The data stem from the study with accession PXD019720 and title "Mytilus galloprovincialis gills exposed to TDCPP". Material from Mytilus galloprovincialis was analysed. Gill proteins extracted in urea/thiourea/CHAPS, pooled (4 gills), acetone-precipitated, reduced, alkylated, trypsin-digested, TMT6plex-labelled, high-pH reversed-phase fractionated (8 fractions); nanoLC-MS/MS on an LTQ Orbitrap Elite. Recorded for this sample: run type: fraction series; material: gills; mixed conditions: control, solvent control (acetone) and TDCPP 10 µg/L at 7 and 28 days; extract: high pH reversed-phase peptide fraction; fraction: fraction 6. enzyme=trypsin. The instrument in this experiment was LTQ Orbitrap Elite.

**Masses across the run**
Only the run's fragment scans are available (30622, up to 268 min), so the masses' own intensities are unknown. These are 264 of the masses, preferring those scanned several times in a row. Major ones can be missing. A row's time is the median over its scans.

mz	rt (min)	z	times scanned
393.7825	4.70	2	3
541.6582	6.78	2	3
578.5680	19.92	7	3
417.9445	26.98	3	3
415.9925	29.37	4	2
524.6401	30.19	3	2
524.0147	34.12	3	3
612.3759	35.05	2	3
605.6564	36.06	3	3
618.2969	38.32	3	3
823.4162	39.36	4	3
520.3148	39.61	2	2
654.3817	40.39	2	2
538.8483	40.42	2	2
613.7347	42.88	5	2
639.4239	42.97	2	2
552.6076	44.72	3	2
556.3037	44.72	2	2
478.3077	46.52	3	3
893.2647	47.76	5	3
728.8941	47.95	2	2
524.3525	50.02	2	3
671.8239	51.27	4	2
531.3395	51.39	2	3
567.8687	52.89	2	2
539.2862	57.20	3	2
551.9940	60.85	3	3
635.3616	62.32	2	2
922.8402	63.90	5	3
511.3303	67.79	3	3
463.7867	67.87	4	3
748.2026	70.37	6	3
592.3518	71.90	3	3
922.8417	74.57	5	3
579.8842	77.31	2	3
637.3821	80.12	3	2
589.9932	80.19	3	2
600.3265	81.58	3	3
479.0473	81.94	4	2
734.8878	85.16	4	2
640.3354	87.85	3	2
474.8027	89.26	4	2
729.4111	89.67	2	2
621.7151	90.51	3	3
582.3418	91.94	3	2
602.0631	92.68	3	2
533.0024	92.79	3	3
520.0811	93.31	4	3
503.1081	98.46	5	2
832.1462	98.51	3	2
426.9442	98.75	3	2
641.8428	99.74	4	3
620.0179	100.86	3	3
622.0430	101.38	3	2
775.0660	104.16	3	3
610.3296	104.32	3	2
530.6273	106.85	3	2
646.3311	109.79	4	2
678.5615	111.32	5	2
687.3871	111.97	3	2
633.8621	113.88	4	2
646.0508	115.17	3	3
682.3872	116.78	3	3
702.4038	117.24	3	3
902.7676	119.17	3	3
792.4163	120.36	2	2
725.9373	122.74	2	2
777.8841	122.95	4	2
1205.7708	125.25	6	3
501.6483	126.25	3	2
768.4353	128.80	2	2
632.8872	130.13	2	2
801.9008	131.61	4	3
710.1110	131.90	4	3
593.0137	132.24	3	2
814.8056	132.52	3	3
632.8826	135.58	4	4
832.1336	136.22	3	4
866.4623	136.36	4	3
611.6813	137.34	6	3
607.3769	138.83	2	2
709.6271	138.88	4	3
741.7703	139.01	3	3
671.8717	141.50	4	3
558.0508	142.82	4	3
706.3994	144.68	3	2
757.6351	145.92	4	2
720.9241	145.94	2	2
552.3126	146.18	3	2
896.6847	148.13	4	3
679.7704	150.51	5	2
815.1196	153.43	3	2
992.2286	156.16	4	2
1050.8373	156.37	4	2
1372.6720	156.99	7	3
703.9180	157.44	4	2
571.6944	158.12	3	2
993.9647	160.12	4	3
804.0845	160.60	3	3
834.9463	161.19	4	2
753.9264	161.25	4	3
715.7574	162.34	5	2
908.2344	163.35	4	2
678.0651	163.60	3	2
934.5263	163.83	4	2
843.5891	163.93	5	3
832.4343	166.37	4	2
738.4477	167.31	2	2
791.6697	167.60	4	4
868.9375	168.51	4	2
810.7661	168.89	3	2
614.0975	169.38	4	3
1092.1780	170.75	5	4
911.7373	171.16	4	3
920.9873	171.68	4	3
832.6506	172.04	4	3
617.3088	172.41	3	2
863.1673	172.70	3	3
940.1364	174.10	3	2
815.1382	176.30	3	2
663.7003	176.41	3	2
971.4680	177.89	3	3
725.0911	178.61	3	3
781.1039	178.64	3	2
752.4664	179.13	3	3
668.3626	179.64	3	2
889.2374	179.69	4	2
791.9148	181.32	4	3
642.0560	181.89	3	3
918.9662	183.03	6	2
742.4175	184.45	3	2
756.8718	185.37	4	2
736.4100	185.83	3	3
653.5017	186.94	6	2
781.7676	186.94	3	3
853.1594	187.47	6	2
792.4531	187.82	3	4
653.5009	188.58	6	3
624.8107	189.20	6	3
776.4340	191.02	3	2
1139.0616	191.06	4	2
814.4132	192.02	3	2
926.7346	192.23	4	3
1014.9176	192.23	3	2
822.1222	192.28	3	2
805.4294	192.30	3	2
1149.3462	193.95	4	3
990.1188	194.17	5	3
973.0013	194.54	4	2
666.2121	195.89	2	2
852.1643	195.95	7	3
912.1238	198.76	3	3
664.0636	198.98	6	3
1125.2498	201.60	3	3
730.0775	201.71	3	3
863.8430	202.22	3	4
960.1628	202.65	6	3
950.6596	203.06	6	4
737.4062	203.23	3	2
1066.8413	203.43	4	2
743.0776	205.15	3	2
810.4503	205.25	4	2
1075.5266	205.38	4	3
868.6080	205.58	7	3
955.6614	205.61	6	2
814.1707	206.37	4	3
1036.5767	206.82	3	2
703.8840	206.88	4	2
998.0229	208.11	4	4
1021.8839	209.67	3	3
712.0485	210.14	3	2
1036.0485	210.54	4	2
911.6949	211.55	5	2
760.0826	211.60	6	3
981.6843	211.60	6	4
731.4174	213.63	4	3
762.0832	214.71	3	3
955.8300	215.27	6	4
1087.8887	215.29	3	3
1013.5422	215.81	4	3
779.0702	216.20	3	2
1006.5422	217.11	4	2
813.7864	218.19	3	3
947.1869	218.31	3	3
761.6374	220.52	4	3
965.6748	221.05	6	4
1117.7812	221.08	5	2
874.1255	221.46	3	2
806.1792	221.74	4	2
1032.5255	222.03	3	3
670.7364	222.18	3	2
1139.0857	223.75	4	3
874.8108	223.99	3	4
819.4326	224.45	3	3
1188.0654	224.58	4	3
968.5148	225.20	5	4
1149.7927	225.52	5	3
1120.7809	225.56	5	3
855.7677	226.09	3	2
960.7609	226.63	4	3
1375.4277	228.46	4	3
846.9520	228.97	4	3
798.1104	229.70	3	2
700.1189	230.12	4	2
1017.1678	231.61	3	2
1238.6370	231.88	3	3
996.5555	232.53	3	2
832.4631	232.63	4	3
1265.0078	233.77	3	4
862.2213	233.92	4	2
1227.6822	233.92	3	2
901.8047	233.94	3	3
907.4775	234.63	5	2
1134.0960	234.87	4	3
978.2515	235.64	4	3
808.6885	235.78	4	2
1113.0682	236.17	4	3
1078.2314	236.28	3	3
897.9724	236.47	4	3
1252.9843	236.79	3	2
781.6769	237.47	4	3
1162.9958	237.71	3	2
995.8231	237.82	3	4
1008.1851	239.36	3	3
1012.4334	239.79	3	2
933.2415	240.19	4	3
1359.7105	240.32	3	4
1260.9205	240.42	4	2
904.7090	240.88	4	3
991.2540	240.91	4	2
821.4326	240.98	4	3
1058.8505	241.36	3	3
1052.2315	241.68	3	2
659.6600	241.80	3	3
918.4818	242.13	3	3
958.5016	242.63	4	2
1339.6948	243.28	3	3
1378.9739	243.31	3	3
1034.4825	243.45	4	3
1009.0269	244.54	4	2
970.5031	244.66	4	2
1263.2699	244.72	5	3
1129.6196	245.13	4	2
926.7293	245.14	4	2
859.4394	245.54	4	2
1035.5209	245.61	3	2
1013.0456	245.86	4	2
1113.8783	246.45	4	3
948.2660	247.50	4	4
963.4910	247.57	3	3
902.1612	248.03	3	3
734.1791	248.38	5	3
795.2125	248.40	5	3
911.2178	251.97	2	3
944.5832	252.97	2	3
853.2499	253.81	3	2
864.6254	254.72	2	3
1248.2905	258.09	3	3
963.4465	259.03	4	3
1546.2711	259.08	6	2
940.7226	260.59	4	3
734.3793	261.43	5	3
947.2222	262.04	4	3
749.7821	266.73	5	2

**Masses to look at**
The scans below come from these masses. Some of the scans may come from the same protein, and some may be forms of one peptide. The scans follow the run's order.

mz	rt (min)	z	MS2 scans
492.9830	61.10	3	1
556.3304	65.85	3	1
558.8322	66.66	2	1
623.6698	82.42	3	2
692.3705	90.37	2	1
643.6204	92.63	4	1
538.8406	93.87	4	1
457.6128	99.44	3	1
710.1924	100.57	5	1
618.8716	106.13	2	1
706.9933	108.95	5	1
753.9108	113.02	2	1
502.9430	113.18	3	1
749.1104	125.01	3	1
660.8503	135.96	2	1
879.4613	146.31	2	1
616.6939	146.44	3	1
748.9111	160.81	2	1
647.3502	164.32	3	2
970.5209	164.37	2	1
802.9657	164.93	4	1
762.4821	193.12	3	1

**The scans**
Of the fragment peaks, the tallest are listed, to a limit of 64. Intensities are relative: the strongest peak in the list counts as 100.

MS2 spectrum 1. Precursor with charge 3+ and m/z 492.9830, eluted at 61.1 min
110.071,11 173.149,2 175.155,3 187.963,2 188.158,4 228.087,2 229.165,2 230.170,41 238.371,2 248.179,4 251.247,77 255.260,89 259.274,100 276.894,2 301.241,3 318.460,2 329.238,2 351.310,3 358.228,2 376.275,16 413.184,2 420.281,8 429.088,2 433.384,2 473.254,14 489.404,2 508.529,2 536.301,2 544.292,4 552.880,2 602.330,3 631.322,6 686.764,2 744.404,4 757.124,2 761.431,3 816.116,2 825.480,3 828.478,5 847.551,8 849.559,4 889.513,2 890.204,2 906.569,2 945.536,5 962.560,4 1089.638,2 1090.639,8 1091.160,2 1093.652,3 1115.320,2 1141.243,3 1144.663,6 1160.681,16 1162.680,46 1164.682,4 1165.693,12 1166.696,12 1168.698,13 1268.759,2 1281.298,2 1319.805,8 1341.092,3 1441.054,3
Peak identities:
| m/z | ion |
|---|---|
| 376.275 | y(1) |
| 358.228 | b(2) |
| 473.254 | b(3) |
| 544.292 | b(4) |
| 631.322 | b(5) |
| 744.404 | b(6) |
| 230.170 | intact tag |
Proposed peptides:
1) (tmt)-GADASLK(tmt)K(tmt) [0.90]
From: Uncharacterized protein (MGAL_10B085154, A0A8B6C705)

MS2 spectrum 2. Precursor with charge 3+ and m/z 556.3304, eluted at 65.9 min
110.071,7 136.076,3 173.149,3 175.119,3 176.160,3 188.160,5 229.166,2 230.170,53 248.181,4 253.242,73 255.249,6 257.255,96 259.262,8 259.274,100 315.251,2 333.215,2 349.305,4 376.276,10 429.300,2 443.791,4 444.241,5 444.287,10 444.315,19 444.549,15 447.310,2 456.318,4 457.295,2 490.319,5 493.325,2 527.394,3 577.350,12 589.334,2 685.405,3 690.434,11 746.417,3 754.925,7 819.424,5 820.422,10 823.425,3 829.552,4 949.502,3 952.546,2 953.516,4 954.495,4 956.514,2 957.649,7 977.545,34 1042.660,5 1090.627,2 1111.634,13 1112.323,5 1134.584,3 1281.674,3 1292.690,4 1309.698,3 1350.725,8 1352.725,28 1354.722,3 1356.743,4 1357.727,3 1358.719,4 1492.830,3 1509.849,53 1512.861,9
Peak identities:
| m/z | ion |
|---|---|
| 376.276 | y(1) |
| 490.319 | y(2) |
| 577.350 | y(3) |
| 690.434 | y(4) |
| 949.502 | y(7) |
| 977.545 | b(5) |
| 1090.627 | b(6) |
| 589.334 | b(7)^2+ |
| 333.215 | a(1) |
| 230.170 | intact tag |
Proposed peptides:
1) (tmt)-MK(tmt)GSDISNK(tmt) [0.90]
From: High mobility group protein B1 (MGAL_10B052836, A0A8B6BX65)

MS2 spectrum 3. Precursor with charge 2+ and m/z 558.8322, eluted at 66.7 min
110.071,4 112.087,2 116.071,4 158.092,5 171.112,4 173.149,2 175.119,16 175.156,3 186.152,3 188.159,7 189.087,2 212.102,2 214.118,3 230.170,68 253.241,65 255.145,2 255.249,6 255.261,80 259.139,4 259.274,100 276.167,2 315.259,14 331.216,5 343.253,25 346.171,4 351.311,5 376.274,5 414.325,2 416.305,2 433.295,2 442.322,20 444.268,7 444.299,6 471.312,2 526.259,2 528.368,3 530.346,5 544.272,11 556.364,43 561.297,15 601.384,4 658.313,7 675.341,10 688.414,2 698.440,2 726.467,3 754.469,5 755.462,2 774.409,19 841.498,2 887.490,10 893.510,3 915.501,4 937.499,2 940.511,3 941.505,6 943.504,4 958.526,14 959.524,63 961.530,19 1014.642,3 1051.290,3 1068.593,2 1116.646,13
Peak identities:
| m/z | ion |
|---|---|
| 175.119 | y(1) |
| 276.167 | y(2) |
| 561.297 | y(5) |
| 675.341 | y(6) |
| 774.409 | y(7) |
| 343.253 | b(1) |
| 442.322 | b(2) |
| 556.364 | b(3) |
| 754.469 | b(5) |
| 841.498 | b(6) |
| 158.092 | y(1)-17 |
| 259.139 | y(2)-17 |
| 346.171 | y(3)-17 |
| 544.272 | y(5)-17 |
| 658.313 | y(6)-17 |
| 315.259 | a(1) |
| 414.325 | a(2) |
| 528.368 | a(3) |
| 726.467 | a(5) |
| 112.087 | immonium R-17 |
| 230.170 | intact tag |
Proposed peptides:
1) (tmt)-LVNPTSTR [0.99]
From: Src 1 kinase-associated phosphoprotein (AM593_07122, A0A409V6L2)

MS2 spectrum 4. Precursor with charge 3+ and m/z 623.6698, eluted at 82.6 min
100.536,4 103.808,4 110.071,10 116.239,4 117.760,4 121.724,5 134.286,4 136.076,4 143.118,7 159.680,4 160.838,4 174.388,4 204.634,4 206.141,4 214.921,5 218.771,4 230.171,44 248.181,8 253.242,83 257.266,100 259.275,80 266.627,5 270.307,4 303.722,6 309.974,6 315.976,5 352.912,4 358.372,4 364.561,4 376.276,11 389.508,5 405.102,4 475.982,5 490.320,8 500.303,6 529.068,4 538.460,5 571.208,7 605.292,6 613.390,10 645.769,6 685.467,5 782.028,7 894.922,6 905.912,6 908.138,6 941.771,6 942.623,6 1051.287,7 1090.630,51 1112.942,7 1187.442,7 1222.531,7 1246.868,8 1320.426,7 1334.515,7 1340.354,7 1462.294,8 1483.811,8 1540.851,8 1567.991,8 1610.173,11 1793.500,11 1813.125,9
Peak identities: no ion series assigned
Proposed peptides: unidentified

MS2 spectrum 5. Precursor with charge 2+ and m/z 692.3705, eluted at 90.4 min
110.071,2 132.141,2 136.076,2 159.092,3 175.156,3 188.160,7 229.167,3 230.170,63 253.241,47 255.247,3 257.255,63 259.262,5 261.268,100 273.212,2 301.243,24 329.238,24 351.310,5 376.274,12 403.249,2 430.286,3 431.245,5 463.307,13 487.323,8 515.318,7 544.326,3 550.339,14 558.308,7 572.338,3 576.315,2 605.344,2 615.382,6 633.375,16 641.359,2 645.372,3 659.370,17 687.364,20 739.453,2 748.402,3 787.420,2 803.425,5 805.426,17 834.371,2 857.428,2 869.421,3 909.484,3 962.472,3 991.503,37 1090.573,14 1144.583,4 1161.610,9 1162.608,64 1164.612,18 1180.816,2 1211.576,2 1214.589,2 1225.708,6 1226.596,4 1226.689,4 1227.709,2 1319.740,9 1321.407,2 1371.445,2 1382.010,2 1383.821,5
Peak identities:
| m/z | ion |
|---|---|
| 376.274 | y(1) |
| 463.307 | y(2) |
| 550.339 | y(3) |
| 869.421 | y(6) |
| 329.238 | b(1) |
| 515.318 | b(2) |
| 572.338 | b(3) |
| 687.364 | b(4) |
| 633.375 | y(4)-64 |
| 748.402 | y(5)-64 |
| 805.426 | y(6)-64 |
| 991.503 | y(7)-64 |
| 857.428 | b(6)-64 |
| 301.243 | a(1) |
| 487.323 | a(2) |
| 659.370 | a(4) |
| 159.092 | immonium W |
| 230.170 | intact tag |
Proposed peptides:
1) (tmt)-VWGDM(ox)SSK(tmt) [0.99]
From: High mobility group protein B1 (MGAL_10B052836, A0A8B6BX65)

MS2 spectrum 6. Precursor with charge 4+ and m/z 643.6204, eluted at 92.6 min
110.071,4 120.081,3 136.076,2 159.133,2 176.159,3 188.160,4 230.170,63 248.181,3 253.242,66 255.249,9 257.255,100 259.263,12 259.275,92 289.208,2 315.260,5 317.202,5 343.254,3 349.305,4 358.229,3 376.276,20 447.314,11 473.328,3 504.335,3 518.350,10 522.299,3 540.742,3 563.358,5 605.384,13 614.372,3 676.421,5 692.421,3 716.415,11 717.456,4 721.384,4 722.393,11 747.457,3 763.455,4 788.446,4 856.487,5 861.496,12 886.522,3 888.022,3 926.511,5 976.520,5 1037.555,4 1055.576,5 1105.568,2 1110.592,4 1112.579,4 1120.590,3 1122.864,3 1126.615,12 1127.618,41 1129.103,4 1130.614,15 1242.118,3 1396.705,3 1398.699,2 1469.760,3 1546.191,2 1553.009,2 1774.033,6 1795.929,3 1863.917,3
Peak identities:
| m/z | ion |
|---|---|
| 376.276 | y(1) |
| 447.314 | y(2) |
| 518.350 | y(3) |
| 605.384 | y(4) |
| 676.421 | y(5) |
| 747.457 | y(6) |
| 861.496 | y(8) |
| 976.520 | y(9) |
| 1105.568 | y(10) |
| 343.254 | b(1) |
| 315.260 | a(1) |
| 136.076 | immonium Y |
| 230.170 | intact tag |
Proposed peptides:
1) (tmt)-LMK(tmt)DYK(tmt)EN(deam)GGAASAAK(tmt) [0.90]
From: High mobility group protein B1 (MGAL_10B052836, A0A8B6BX65)

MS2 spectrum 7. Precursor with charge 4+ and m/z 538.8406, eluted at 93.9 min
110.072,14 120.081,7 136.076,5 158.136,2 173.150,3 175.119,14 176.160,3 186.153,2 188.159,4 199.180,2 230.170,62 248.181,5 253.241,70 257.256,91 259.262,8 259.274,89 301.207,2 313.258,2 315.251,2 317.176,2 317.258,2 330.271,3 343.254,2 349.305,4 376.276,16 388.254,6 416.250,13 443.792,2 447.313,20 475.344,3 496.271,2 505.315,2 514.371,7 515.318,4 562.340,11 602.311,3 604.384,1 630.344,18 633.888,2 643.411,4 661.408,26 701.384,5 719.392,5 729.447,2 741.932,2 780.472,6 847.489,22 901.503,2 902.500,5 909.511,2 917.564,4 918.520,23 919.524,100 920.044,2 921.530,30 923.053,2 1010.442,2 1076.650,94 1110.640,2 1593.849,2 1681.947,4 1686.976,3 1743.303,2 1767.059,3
Peak identities:
| m/z | ion |
|---|---|
| 175.119 | y(1) |
| 514.371 | y(4) |
| 643.411 | y(5) |
| 780.472 | y(6) |
| 909.511 | y(7) |
| 633.888 | y(8)^2+ |
| 301.207 | b(1) |
| 443.792 | b(4)^2+ |
| 917.564 | y(11)-18^2+ |
| 110.072 | immonium H |
| 230.170 | intact tag |
Proposed peptides:
1) (tmt)-ALK(tmt)DK(tmt)EHEILLR [0.90]
From: Uncharacterized protein (MGAL_10B085154, A0A8B6C705)

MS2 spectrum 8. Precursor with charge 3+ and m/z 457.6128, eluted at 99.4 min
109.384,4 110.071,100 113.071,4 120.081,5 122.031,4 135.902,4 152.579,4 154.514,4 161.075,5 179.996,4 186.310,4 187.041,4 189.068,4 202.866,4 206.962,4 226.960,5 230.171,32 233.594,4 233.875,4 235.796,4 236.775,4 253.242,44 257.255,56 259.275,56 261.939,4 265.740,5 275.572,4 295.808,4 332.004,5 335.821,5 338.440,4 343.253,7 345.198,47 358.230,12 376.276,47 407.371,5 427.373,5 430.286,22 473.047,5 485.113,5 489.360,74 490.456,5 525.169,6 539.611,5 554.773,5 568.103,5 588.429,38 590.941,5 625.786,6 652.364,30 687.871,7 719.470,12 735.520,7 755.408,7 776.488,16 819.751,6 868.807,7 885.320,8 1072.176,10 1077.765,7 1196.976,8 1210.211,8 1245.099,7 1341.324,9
Peak identities:
| m/z | ion |
|---|---|
| 376.276 | y(1) |
| 489.360 | y(2) |
| 588.429 | y(3) |
| 719.470 | y(4) |
| 776.488 | y(5) |
| 345.198 | b(1) |
| 652.364 | b(4) |
| 430.286 | a(2) |
| 161.075 | internal-GM-28 |
| 189.068 | internal-GM |
| 110.071 | immonium H |
| 230.171 | intact tag |
Proposed peptides:
1) (tmt)-DLHGMVLK(tmt) [0.95]
From: Translation initiation factor eIF2B subunit epsilon (MGAL_10B002033, A0A8B6HJ21)

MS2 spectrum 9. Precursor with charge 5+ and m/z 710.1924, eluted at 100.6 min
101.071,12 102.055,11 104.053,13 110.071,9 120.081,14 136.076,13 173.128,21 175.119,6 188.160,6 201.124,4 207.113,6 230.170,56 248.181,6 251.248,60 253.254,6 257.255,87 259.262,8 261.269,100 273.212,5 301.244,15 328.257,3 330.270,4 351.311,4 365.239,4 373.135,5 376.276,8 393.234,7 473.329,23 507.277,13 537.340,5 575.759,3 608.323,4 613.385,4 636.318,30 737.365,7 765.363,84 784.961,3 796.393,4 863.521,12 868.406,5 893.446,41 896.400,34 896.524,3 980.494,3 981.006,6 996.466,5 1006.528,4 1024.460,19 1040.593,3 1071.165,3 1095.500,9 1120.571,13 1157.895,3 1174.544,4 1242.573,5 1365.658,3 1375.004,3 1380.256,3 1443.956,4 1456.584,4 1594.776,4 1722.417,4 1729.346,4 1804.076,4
Peak identities:
| m/z | ion |
|---|---|
| 376.276 | y(1) |
| 473.329 | y(2) |
| 537.340 | y(5)^2+ |
| 393.234 | b(1) |
| 507.277 | b(2) |
| 636.318 | b(3) |
| 765.363 | b(4) |
| 896.400 | b(5) |
| 1024.460 | b(6) |
| 1095.500 | b(7) |
| 1242.573 | b(8) |
| 365.239 | a(1) |
| 608.323 | a(3) |
| 737.365 | a(4) |
| 868.406 | a(5) |
| 996.466 | a(6) |
| 373.135 | internal-NEE |
| 613.385 | internal-TGK(tmt)P |
| 101.071 | immonium Q |
| 102.055 | immonium E |
| 104.053 | immonium M |
| 120.081 | immonium F |
| 136.076 | immonium Y |
| 230.170 | intact tag |
Proposed peptides:
1) (tmt)-YNEEMQAFTGK(tmt)PM(ox)K(tmt)DENK(tmt)PK(tmt) [0.99]
From: High mobility group protein B1 (MGAL_10B052836, A0A8B6BX65)

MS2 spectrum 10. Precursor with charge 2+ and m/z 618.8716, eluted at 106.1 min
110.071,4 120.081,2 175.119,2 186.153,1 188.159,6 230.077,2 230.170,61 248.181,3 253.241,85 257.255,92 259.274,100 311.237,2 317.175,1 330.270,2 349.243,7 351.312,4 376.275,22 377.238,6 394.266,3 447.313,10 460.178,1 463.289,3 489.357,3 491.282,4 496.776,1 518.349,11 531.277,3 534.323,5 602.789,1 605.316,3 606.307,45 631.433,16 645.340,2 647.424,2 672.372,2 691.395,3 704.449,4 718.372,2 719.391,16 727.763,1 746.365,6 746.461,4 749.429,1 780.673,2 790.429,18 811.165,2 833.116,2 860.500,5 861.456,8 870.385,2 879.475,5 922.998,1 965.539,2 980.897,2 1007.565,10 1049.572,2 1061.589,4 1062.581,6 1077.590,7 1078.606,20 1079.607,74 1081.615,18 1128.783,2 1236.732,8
Peak identities:
| m/z | ion |
|---|---|
| 376.275 | y(1) |
| 447.313 | y(2) |
| 518.349 | y(3) |
| 631.433 | y(4) |
| 746.461 | y(5) |
| 860.500 | y(6) |
| 377.238 | b(1) |
| 491.282 | b(2) |
| 606.307 | b(3) |
| 719.391 | b(4) |
| 790.429 | b(5) |
| 349.243 | a(1) |
| 463.289 | a(2) |
| 691.395 | a(4) |
| 1236.732 | precursor |
| 120.081 | immonium F |
| 230.170 | intact tag |
Proposed peptides:
1) (tmt)-FNDLAAK(tmt) [0.99]
From: High mobility group protein B1 (MGAL_10B052836, A0A8B6BX65)

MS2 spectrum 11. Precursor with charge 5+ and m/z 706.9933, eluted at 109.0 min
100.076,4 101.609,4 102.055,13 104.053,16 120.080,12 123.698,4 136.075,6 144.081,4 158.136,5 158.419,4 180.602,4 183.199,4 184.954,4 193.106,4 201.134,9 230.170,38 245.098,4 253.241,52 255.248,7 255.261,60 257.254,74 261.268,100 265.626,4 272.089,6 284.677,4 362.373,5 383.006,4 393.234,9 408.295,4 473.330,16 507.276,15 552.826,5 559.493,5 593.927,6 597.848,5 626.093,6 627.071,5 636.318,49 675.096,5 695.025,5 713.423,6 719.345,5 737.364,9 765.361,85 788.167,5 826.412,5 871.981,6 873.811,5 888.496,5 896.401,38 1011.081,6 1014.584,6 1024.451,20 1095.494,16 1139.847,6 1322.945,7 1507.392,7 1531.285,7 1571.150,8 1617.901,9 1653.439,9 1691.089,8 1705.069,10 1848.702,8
Against scan 9, the neutral mass is about 16.00 Da lighter. Shared peaks include scan 9's b(1), b(2), b(3), b(4), b(5), b(6), b(7) and y(2).
Peak identities:
| m/z | ion |
|---|---|
| 473.330 | y(2) |
| 393.234 | b(1) |
| 507.276 | b(2) |
| 636.318 | b(3) |
| 765.361 | b(4) |
| 896.401 | b(5) |
| 1024.451 | b(6) |
| 1095.494 | b(7) |
| 737.364 | a(4) |
| 102.055 | immonium E |
| 104.053 | immonium M |
| 120.080 | immonium F |
| 136.075 | immonium Y |
| 230.170 | intact tag |
Proposed peptides:
1) (tmt)-YNEEMQAFTGK(tmt)PMK(tmt)DENK(tmt)PK(tmt) [0.90]
From: High mobility group protein B1 (MGAL_10B052836, A0A8B6BX65)

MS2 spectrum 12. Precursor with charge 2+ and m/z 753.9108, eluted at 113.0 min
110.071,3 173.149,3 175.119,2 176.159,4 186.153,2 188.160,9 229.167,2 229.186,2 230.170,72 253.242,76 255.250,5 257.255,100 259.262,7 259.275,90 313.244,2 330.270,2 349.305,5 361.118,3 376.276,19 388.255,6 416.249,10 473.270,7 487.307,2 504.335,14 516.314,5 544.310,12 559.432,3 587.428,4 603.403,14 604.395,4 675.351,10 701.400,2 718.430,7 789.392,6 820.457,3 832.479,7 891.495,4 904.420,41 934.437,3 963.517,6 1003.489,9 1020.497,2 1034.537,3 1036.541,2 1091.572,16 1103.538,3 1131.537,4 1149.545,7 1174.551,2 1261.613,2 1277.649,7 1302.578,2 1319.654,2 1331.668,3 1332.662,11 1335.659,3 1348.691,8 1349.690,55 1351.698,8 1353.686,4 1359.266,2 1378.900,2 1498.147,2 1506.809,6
Peak identities:
| m/z | ion |
|---|---|
| 376.276 | y(1) |
| 504.335 | y(2) |
| 603.403 | y(3) |
| 718.430 | y(4) |
| 832.479 | y(5) |
| 963.517 | y(6) |
| 1091.572 | y(8) |
| 416.249 | b(1) |
| 473.270 | b(2) |
| 544.310 | b(3) |
| 675.351 | b(4) |
| 789.392 | b(5) |
| 904.420 | b(6) |
| 1003.489 | b(7) |
| 1131.537 | b(8) |
| 487.307 | y(2)-17 |
| 701.400 | y(4)-17 |
| 388.255 | a(1) |
| 516.314 | a(3) |
| 1506.809 | precursor |
| 361.118 | internal-MND |
| 230.170 | intact tag |
Proposed peptides:
1) (tmt)-WGAMNDVQK(tmt) [0.99]
From: High mobility group protein B1 (MGAL_10B052836, A0A8B6BX65)

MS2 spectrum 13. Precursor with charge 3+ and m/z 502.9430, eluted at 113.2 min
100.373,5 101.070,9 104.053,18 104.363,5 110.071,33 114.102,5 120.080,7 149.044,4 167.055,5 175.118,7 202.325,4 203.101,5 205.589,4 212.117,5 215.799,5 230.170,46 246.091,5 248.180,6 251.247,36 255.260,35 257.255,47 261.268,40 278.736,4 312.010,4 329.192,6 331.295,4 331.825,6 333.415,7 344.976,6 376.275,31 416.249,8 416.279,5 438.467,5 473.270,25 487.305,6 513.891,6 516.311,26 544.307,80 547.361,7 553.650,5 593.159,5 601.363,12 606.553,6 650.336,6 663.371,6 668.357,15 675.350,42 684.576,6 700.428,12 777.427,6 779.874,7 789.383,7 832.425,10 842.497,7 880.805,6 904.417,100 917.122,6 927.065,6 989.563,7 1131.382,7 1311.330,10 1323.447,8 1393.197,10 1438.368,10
The same neutral mass as scan 12, in a different charge state and at about the same time. Shared peaks include that scan's b(1), b(2), b(3), b(4), b(5), b(6) and y(1).
Peak identities:
| m/z | ion |
|---|---|
| 376.275 | y(1) |
| 416.249 | b(1) |
| 473.270 | b(2) |
| 544.307 | b(3) |
| 675.350 | b(4) |
| 789.383 | b(5) |
| 904.417 | b(6) |
| 487.305 | y(2)-17 |
| 516.311 | a(3) |
| 101.070 | immonium Q |
| 104.053 | immonium M |
| 230.170 | intact tag |
Proposed peptides:
1) (tmt)-WGAMNDVQK(tmt) [0.99]
From: High mobility group protein B1 (MGAL_10B052836, A0A8B6BX65)

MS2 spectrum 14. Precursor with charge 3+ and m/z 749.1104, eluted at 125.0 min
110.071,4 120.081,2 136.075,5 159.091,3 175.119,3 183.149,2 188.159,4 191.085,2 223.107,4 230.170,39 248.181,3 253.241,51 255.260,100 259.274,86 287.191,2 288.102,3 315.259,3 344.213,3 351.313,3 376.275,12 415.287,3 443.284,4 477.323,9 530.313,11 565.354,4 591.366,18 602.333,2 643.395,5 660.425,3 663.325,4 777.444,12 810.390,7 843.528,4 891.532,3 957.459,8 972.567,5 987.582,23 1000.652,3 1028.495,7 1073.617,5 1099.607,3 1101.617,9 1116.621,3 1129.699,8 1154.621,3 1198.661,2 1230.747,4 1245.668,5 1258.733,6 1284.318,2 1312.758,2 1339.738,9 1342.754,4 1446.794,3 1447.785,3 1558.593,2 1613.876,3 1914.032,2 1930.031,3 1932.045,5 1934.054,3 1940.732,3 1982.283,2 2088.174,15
Peak identities:
| m/z | ion |
|---|---|
| 376.275 | y(1) |
| 477.323 | y(2) |
| 591.366 | y(3) |
| 777.444 | y(4) |
| 987.582 | y(6) |
| 1116.621 | y(7) |
| 1245.668 | y(8) |
| 287.191 | b(1) |
| 344.213 | b(2) |
| 443.284 | b(3) |
| 530.313 | b(4) |
| 643.395 | b(5) |
| 1000.652 | b(6) |
| 1129.699 | b(7) |
| 565.354 | b(7)^2+ |
| 1258.733 | b(8) |
| 1099.607 | y(7)-17 |
| 415.287 | a(3) |
| 1230.747 | a(8) |
| 159.091 | immonium W |
| 230.170 | intact tag |
Proposed peptides:
1) (tmt)-GGVSIK(tmt)EEPLWNTK(tmt) [0.99]
From: EGF-like domain-containing protein (MGAL_10B062328, A0A8B6BRB5)

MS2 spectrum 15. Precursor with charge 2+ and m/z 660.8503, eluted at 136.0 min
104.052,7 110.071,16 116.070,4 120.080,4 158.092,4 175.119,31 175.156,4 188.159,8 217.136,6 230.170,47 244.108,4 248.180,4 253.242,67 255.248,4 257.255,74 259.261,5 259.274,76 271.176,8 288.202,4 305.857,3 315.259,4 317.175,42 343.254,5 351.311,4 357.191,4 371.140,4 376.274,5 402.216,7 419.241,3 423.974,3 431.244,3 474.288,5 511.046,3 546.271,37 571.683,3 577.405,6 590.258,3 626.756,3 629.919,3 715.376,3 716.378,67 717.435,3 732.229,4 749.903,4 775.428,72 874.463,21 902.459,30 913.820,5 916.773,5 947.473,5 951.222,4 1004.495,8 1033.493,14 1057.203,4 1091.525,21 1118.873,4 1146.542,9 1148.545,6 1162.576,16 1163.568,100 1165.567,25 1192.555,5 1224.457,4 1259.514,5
Peak identities:
| m/z | ion |
|---|---|
| 175.119 | y(1) |
| 288.202 | y(2) |
| 419.241 | y(3) |
| 775.428 | y(6) |
| 947.473 | y(8) |
| 1004.495 | y(9) |
| 431.244 | b(3) |
| 546.271 | b(4) |
| 716.378 | b(6) |
| 902.459 | b(7) |
| 1033.493 | b(8) |
| 158.092 | y(1)-17 |
| 271.176 | y(2)-17 |
| 402.216 | y(3)-17 |
| 874.463 | a(7) |
| 357.191 | internal-LGW |
| 104.052 | immonium M |
| 230.170 | intact tag |
Proposed peptides:
1) (tmt)-SGGDLGWMIR [0.99]
From: Peptidyl-prolyl cis-trans isomerase (MGAL_10B030179, A0A8B6GFX5)

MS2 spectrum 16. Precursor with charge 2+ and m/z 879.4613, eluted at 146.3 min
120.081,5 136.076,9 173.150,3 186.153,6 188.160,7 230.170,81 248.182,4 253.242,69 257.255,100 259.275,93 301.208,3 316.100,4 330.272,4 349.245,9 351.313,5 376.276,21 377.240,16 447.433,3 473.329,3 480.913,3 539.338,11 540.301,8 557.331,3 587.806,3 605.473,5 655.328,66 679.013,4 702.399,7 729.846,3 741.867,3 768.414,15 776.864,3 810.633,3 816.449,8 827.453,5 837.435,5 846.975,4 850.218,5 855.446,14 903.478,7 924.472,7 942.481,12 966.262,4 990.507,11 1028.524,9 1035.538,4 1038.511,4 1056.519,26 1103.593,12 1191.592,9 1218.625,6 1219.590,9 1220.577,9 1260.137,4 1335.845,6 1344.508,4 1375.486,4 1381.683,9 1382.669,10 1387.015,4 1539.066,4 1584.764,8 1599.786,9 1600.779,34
Peak identities:
| m/z | ion |
|---|---|
| 376.276 | y(1) |
| 539.338 | y(2) |
| 702.399 | y(3) |
| 816.449 | y(4) |
| 903.478 | y(5) |
| 990.507 | y(6) |
| 1103.593 | y(7) |
| 1218.625 | y(8) |
| 1381.683 | y(9) |
| 377.240 | b(1) |
| 540.301 | b(2) |
| 655.328 | b(3) |
| 768.414 | b(4) |
| 855.446 | b(5) |
| 942.481 | b(6) |
| 1056.519 | b(7) |
| 1219.590 | b(8) |
| 837.435 | b(5)-18 |
| 924.472 | b(6)-18 |
| 1038.511 | b(7)-18 |
| 349.245 | a(1) |
| 827.453 | a(5) |
| 1028.524 | a(7) |
| 1191.592 | a(8) |
| 120.081 | immonium F |
| 136.076 | immonium Y |
| 230.170 | intact tag |
Proposed peptides:
1) (tmt)-FYDLSSNYYK(tmt) [0.99]
From: 26S proteasome non-ATPase regulatory subunit 13 (MGAL_10B048711, A0A8B6FUG8)

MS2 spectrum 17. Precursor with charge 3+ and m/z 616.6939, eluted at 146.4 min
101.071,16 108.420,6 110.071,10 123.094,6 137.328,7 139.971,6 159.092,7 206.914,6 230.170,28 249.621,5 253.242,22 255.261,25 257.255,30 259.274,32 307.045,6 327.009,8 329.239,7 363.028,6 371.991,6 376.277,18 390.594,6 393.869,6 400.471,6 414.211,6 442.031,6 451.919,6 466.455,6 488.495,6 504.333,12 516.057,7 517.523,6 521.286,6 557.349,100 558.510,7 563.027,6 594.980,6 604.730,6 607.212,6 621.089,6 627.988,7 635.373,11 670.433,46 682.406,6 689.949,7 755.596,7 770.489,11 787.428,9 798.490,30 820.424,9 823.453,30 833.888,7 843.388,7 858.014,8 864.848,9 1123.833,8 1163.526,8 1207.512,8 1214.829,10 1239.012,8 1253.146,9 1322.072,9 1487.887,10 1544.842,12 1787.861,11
Peak identities:
| m/z | ion |
|---|---|
| 376.277 | y(1) |
| 504.333 | y(2) |
| 635.373 | y(3) |
| 823.453 | y(5) |
| 329.239 | b(1) |
| 557.349 | b(3) |
| 670.433 | b(4) |
| 798.490 | b(5) |
| 101.071 | immonium Q |
| 230.170 | intact tag |
Proposed peptides:
1) (tmt)-VLDLQQVSTMQK(tmt) [0.99]
From: 26S proteasome non-ATPase regulatory subunit 13 (MGAL_10B048711, A0A8B6FUG8)

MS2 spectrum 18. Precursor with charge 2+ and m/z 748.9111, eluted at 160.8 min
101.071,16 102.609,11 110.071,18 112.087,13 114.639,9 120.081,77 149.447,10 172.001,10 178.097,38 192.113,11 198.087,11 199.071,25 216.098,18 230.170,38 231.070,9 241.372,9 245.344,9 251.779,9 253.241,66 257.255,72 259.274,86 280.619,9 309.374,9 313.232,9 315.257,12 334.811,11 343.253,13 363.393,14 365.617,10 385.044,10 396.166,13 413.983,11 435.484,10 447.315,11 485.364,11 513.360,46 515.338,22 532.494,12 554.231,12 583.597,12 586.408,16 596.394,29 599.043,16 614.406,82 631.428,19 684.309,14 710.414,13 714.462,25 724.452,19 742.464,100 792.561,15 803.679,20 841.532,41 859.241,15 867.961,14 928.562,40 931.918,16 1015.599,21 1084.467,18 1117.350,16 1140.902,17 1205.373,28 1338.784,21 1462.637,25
Peak identities:
| m/z | ion |
|---|---|
| 343.253 | b(1) |
| 513.360 | b(3) |
| 614.406 | b(4) |
| 742.464 | b(5) |
| 841.532 | b(6) |
| 928.562 | b(7) |
| 1015.599 | b(8) |
| 216.098 | y(2)-18 |
| 596.394 | b(4)-18 |
| 724.452 | b(5)-18 |
| 315.257 | a(1) |
| 485.364 | a(3) |
| 586.408 | a(4) |
| 101.071 | immonium Q |
| 120.081 | immonium F |
| 230.170 | intact tag |
Proposed peptides:
1) (tmt)-LGLTQVSSTFQS [0.99]
From: EF-hand domain-containing protein (MGAL_10B030447, A0A8B6F888)

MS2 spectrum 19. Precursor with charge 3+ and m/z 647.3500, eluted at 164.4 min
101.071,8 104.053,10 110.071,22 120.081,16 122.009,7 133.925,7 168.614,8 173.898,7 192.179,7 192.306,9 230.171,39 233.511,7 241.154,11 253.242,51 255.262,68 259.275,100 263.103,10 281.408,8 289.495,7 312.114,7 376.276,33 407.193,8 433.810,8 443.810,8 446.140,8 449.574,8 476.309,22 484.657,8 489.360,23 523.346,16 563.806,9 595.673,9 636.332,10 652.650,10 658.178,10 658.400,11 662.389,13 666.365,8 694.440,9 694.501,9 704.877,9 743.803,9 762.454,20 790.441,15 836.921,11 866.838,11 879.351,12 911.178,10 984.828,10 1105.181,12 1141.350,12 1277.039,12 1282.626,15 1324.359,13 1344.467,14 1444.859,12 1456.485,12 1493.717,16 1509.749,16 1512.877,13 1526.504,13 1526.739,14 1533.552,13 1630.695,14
Peak identities:
| m/z | ion |
|---|---|
| 376.276 | y(1) |
| 489.360 | y(2) |
| 762.454 | y(5) |
| 476.309 | b(2) |
| 662.389 | b(3) |
| 790.441 | b(4) |
| 101.071 | immonium Q |
| 104.053 | immonium M |
| 120.081 | immonium F |
| 230.171 | intact tag |
Proposed peptides:
1) (tmt)-VFWQMQETGDLK(tmt) [0.99]
From: protein-glutamine gamma-glutamyltransferase (AM593_04064, A0A3L5TTZ8)

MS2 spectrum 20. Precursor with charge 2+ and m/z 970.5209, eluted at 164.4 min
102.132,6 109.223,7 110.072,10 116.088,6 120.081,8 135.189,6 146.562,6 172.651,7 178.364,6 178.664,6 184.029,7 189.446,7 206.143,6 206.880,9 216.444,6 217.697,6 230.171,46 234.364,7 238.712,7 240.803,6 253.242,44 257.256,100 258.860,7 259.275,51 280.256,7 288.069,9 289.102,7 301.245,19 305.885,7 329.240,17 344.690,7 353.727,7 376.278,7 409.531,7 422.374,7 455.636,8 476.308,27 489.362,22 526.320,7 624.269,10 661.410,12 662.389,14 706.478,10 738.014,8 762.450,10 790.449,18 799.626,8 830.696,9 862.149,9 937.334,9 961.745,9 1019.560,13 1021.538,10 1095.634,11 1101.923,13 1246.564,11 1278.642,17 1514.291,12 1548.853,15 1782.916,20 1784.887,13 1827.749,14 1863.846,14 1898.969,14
Same neutral mass as scan 19, at another charge and at about the same time. Recurring here: that scan's b(2), b(3), b(4), y(1) and y(2).
Peak identities:
| m/z | ion |
|---|---|
| 376.278 | y(1) |
| 489.362 | y(2) |
| 661.410 | y(4) |
| 1019.560 | y(7) |
| 329.240 | b(1) |
| 476.308 | b(2) |
| 662.389 | b(3) |
| 790.449 | b(4) |
| 301.245 | a(1) |
| 762.450 | a(4) |
| 120.081 | immonium F |
| 230.171 | intact tag |
Proposed peptides:
1) (tmt)-VFWQMQETGDLK(tmt) [0.99]
From: protein-glutamine gamma-glutamyltransferase (AM593_04064, A0A3L5TTZ8)

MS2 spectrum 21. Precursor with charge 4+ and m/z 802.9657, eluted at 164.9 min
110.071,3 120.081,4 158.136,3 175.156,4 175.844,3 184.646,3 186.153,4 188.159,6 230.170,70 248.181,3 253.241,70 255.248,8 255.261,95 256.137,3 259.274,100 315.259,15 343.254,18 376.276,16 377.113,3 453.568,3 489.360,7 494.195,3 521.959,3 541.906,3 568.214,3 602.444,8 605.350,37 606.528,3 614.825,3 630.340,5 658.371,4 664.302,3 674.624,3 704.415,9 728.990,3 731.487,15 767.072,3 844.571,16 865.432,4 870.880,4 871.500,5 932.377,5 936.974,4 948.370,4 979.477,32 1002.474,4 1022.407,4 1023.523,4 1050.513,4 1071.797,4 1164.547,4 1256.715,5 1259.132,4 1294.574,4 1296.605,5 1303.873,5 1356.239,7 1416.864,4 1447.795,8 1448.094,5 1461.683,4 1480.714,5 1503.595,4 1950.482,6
Peak identities:
| m/z | ion |
|---|---|
| 376.276 | y(1) |
| 489.360 | y(2) |
| 602.444 | y(3) |
| 731.487 | y(4) |
| 844.571 | y(5) |
| 343.254 | b(1) |
| 605.350 | b(3) |
| 704.415 | b(4) |
| 979.477 | b(6) |
| 1050.513 | b(7) |
| 1164.547 | b(8) |
| 315.259 | a(1) |
| 658.371 | internal-DANK(tmt) |
| 120.081 | immonium F |
| 230.170 | intact tag |
Proposed peptides:
1) (tmt)-IFDVC(cam)DANK(tmt)DGNVTK(tmt)LELLK(tmt) [0.99]
From: Sulfhydryl light chain (MGAL_10B003648, A0A8B6FBT9)

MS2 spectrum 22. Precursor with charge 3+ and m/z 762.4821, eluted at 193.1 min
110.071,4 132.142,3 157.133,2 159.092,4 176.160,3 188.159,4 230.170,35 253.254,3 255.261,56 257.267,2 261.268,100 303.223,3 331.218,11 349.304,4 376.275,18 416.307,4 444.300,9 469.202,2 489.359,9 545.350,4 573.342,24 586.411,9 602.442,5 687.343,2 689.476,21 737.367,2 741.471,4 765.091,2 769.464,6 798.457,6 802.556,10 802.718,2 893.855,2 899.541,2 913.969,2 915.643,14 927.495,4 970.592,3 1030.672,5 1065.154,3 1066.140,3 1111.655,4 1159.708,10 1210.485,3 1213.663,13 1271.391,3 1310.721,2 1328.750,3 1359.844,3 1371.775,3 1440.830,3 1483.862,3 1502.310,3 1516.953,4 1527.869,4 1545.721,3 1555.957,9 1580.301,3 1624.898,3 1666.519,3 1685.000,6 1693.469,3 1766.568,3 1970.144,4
Peak identities:
| m/z | ion |
|---|---|
| 376.275 | y(1) |
| 489.359 | y(2) |
| 602.442 | y(3) |
| 689.476 | y(4) |
| 802.556 | y(5) |
| 915.643 | y(6) |
| 1030.672 | y(7) |
| 1159.708 | y(8) |
| 1516.953 | y(9) |
| 331.218 | b(1) |
| 444.300 | b(2) |
| 573.342 | b(3) |
| 769.464 | b(5) |
| 1483.862 | b(9) |
| 303.223 | a(1) |
| 416.307 | a(2) |
| 545.350 | a(3) |
| 741.471 | a(5) |
| 798.457 | internal-PVK(tmt)ED |
| 230.170 | intact tag |
Proposed peptides:
1) (tmt)-TIEPVK(tmt)EDLLSLIK(tmt) [0.75]
2) anything else [0.25]

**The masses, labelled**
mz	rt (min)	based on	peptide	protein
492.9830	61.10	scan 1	(tmt)-GADASLK(tmt)K(tmt)	Uncharacterized protein (A0A8B6C705)
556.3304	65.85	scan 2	(tmt)-MK(tmt)GSDISNK(tmt)	High mobility group protein B1 (A0A8B6BX65)
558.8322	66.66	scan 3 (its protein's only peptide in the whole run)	(tmt)-LVNPTSTR	Src 1 kinase-associated phosphoprotein (A0A409V6L2) (rests on one peptide)
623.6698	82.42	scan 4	no label	-
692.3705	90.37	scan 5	(tmt)-VWGDM(ox)SSK(tmt)	High mobility group protein B1 (A0A8B6BX65)
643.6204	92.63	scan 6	(tmt)-LMK(tmt)DYK(tmt)EN(deam)GGAASAAK(tmt)	High mobility group protein B1 (A0A8B6BX65)
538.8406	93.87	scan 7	(tmt)-ALK(tmt)DK(tmt)EHEILLR	Uncharacterized protein (A0A8B6C705)
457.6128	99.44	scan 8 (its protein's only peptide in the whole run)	(tmt)-DLHGMVLK(tmt)	Translation initiation factor eIF2B subunit epsilon (A0A8B6HJ21) (rests on one peptide)
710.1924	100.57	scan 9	(tmt)-YNEEMQAFTGK(tmt)PM(ox)K(tmt)DENK(tmt)PK(tmt)	High mobility group protein B1 (A0A8B6BX65)
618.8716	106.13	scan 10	(tmt)-FNDLAAK(tmt)	High mobility group protein B1 (A0A8B6BX65)
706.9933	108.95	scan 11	(tmt)-YNEEMQAFTGK(tmt)PMK(tmt)DENK(tmt)PK(tmt)	High mobility group protein B1 (A0A8B6BX65)
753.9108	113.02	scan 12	(tmt)-WGAMNDVQK(tmt)	High mobility group protein B1 (A0A8B6BX65)
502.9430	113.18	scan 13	(tmt)-WGAMNDVQK(tmt)	High mobility group protein B1 (A0A8B6BX65)
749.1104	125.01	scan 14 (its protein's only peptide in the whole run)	(tmt)-GGVSIK(tmt)EEPLWNTK(tmt)	EGF-like domain-containing protein (A0A8B6BRB5) (rests on one peptide)
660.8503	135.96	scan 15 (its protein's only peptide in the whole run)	(tmt)-SGGDLGWMIR	Peptidyl-prolyl cis-trans isomerase (A0A8B6GFX5) (rests on one peptide)
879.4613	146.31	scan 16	(tmt)-FYDLSSNYYK(tmt)	26S proteasome non-ATPase regulatory subunit 13 (A0A8B6FUG8)
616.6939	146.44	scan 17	(tmt)-VLDLQQVSTMQK(tmt)	26S proteasome non-ATPase regulatory subunit 13 (A0A8B6FUG8)
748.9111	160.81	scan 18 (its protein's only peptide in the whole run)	(tmt)-LGLTQVSSTFQS	EF-hand domain-containing protein (A0A8B6F888) (rests on one peptide)
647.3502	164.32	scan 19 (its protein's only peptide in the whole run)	(tmt)-VFWQMQETGDLK(tmt)	protein-glutamine gamma-glutamyltransferase (A0A3L5TTZ8) (rests on one peptide)
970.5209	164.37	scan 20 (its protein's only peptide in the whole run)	(tmt)-VFWQMQETGDLK(tmt)	protein-glutamine gamma-glutamyltransferase (A0A3L5TTZ8) (rests on one peptide)
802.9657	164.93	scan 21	(tmt)-IFDVC(cam)DANK(tmt)DGNVTK(tmt)LELLK(tmt)	Sulfhydryl light chain (A0A8B6FBT9)
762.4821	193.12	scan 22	(tmt)-TIEPVK(tmt)EDLLSLIK(tmt) (uncertain)	-

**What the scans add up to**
- Scans 1 and 7: 2 peptides of Uncharacterized protein (MGAL_10B085154, A0A8B6C705). These scans cover residues 38-57 of its 153 residues.
- Scans 2, 5, 6, 9, 10, 11, 12 and 13: 6 peptides of High mobility group protein B1 (MGAL_10B052836, A0A8B6BX65). These scans cover residues 55-63, 66-72, 77-96, 113-121, 130-137 and 156-171 of its 206 residues.
- Scans 16 and 17: 2 peptides of 26S proteasome non-ATPase regulatory subunit 13 (MGAL_10B048711, A0A8B6FUG8). These scans cover residues 157-166 and 342-353 of its 378 residues.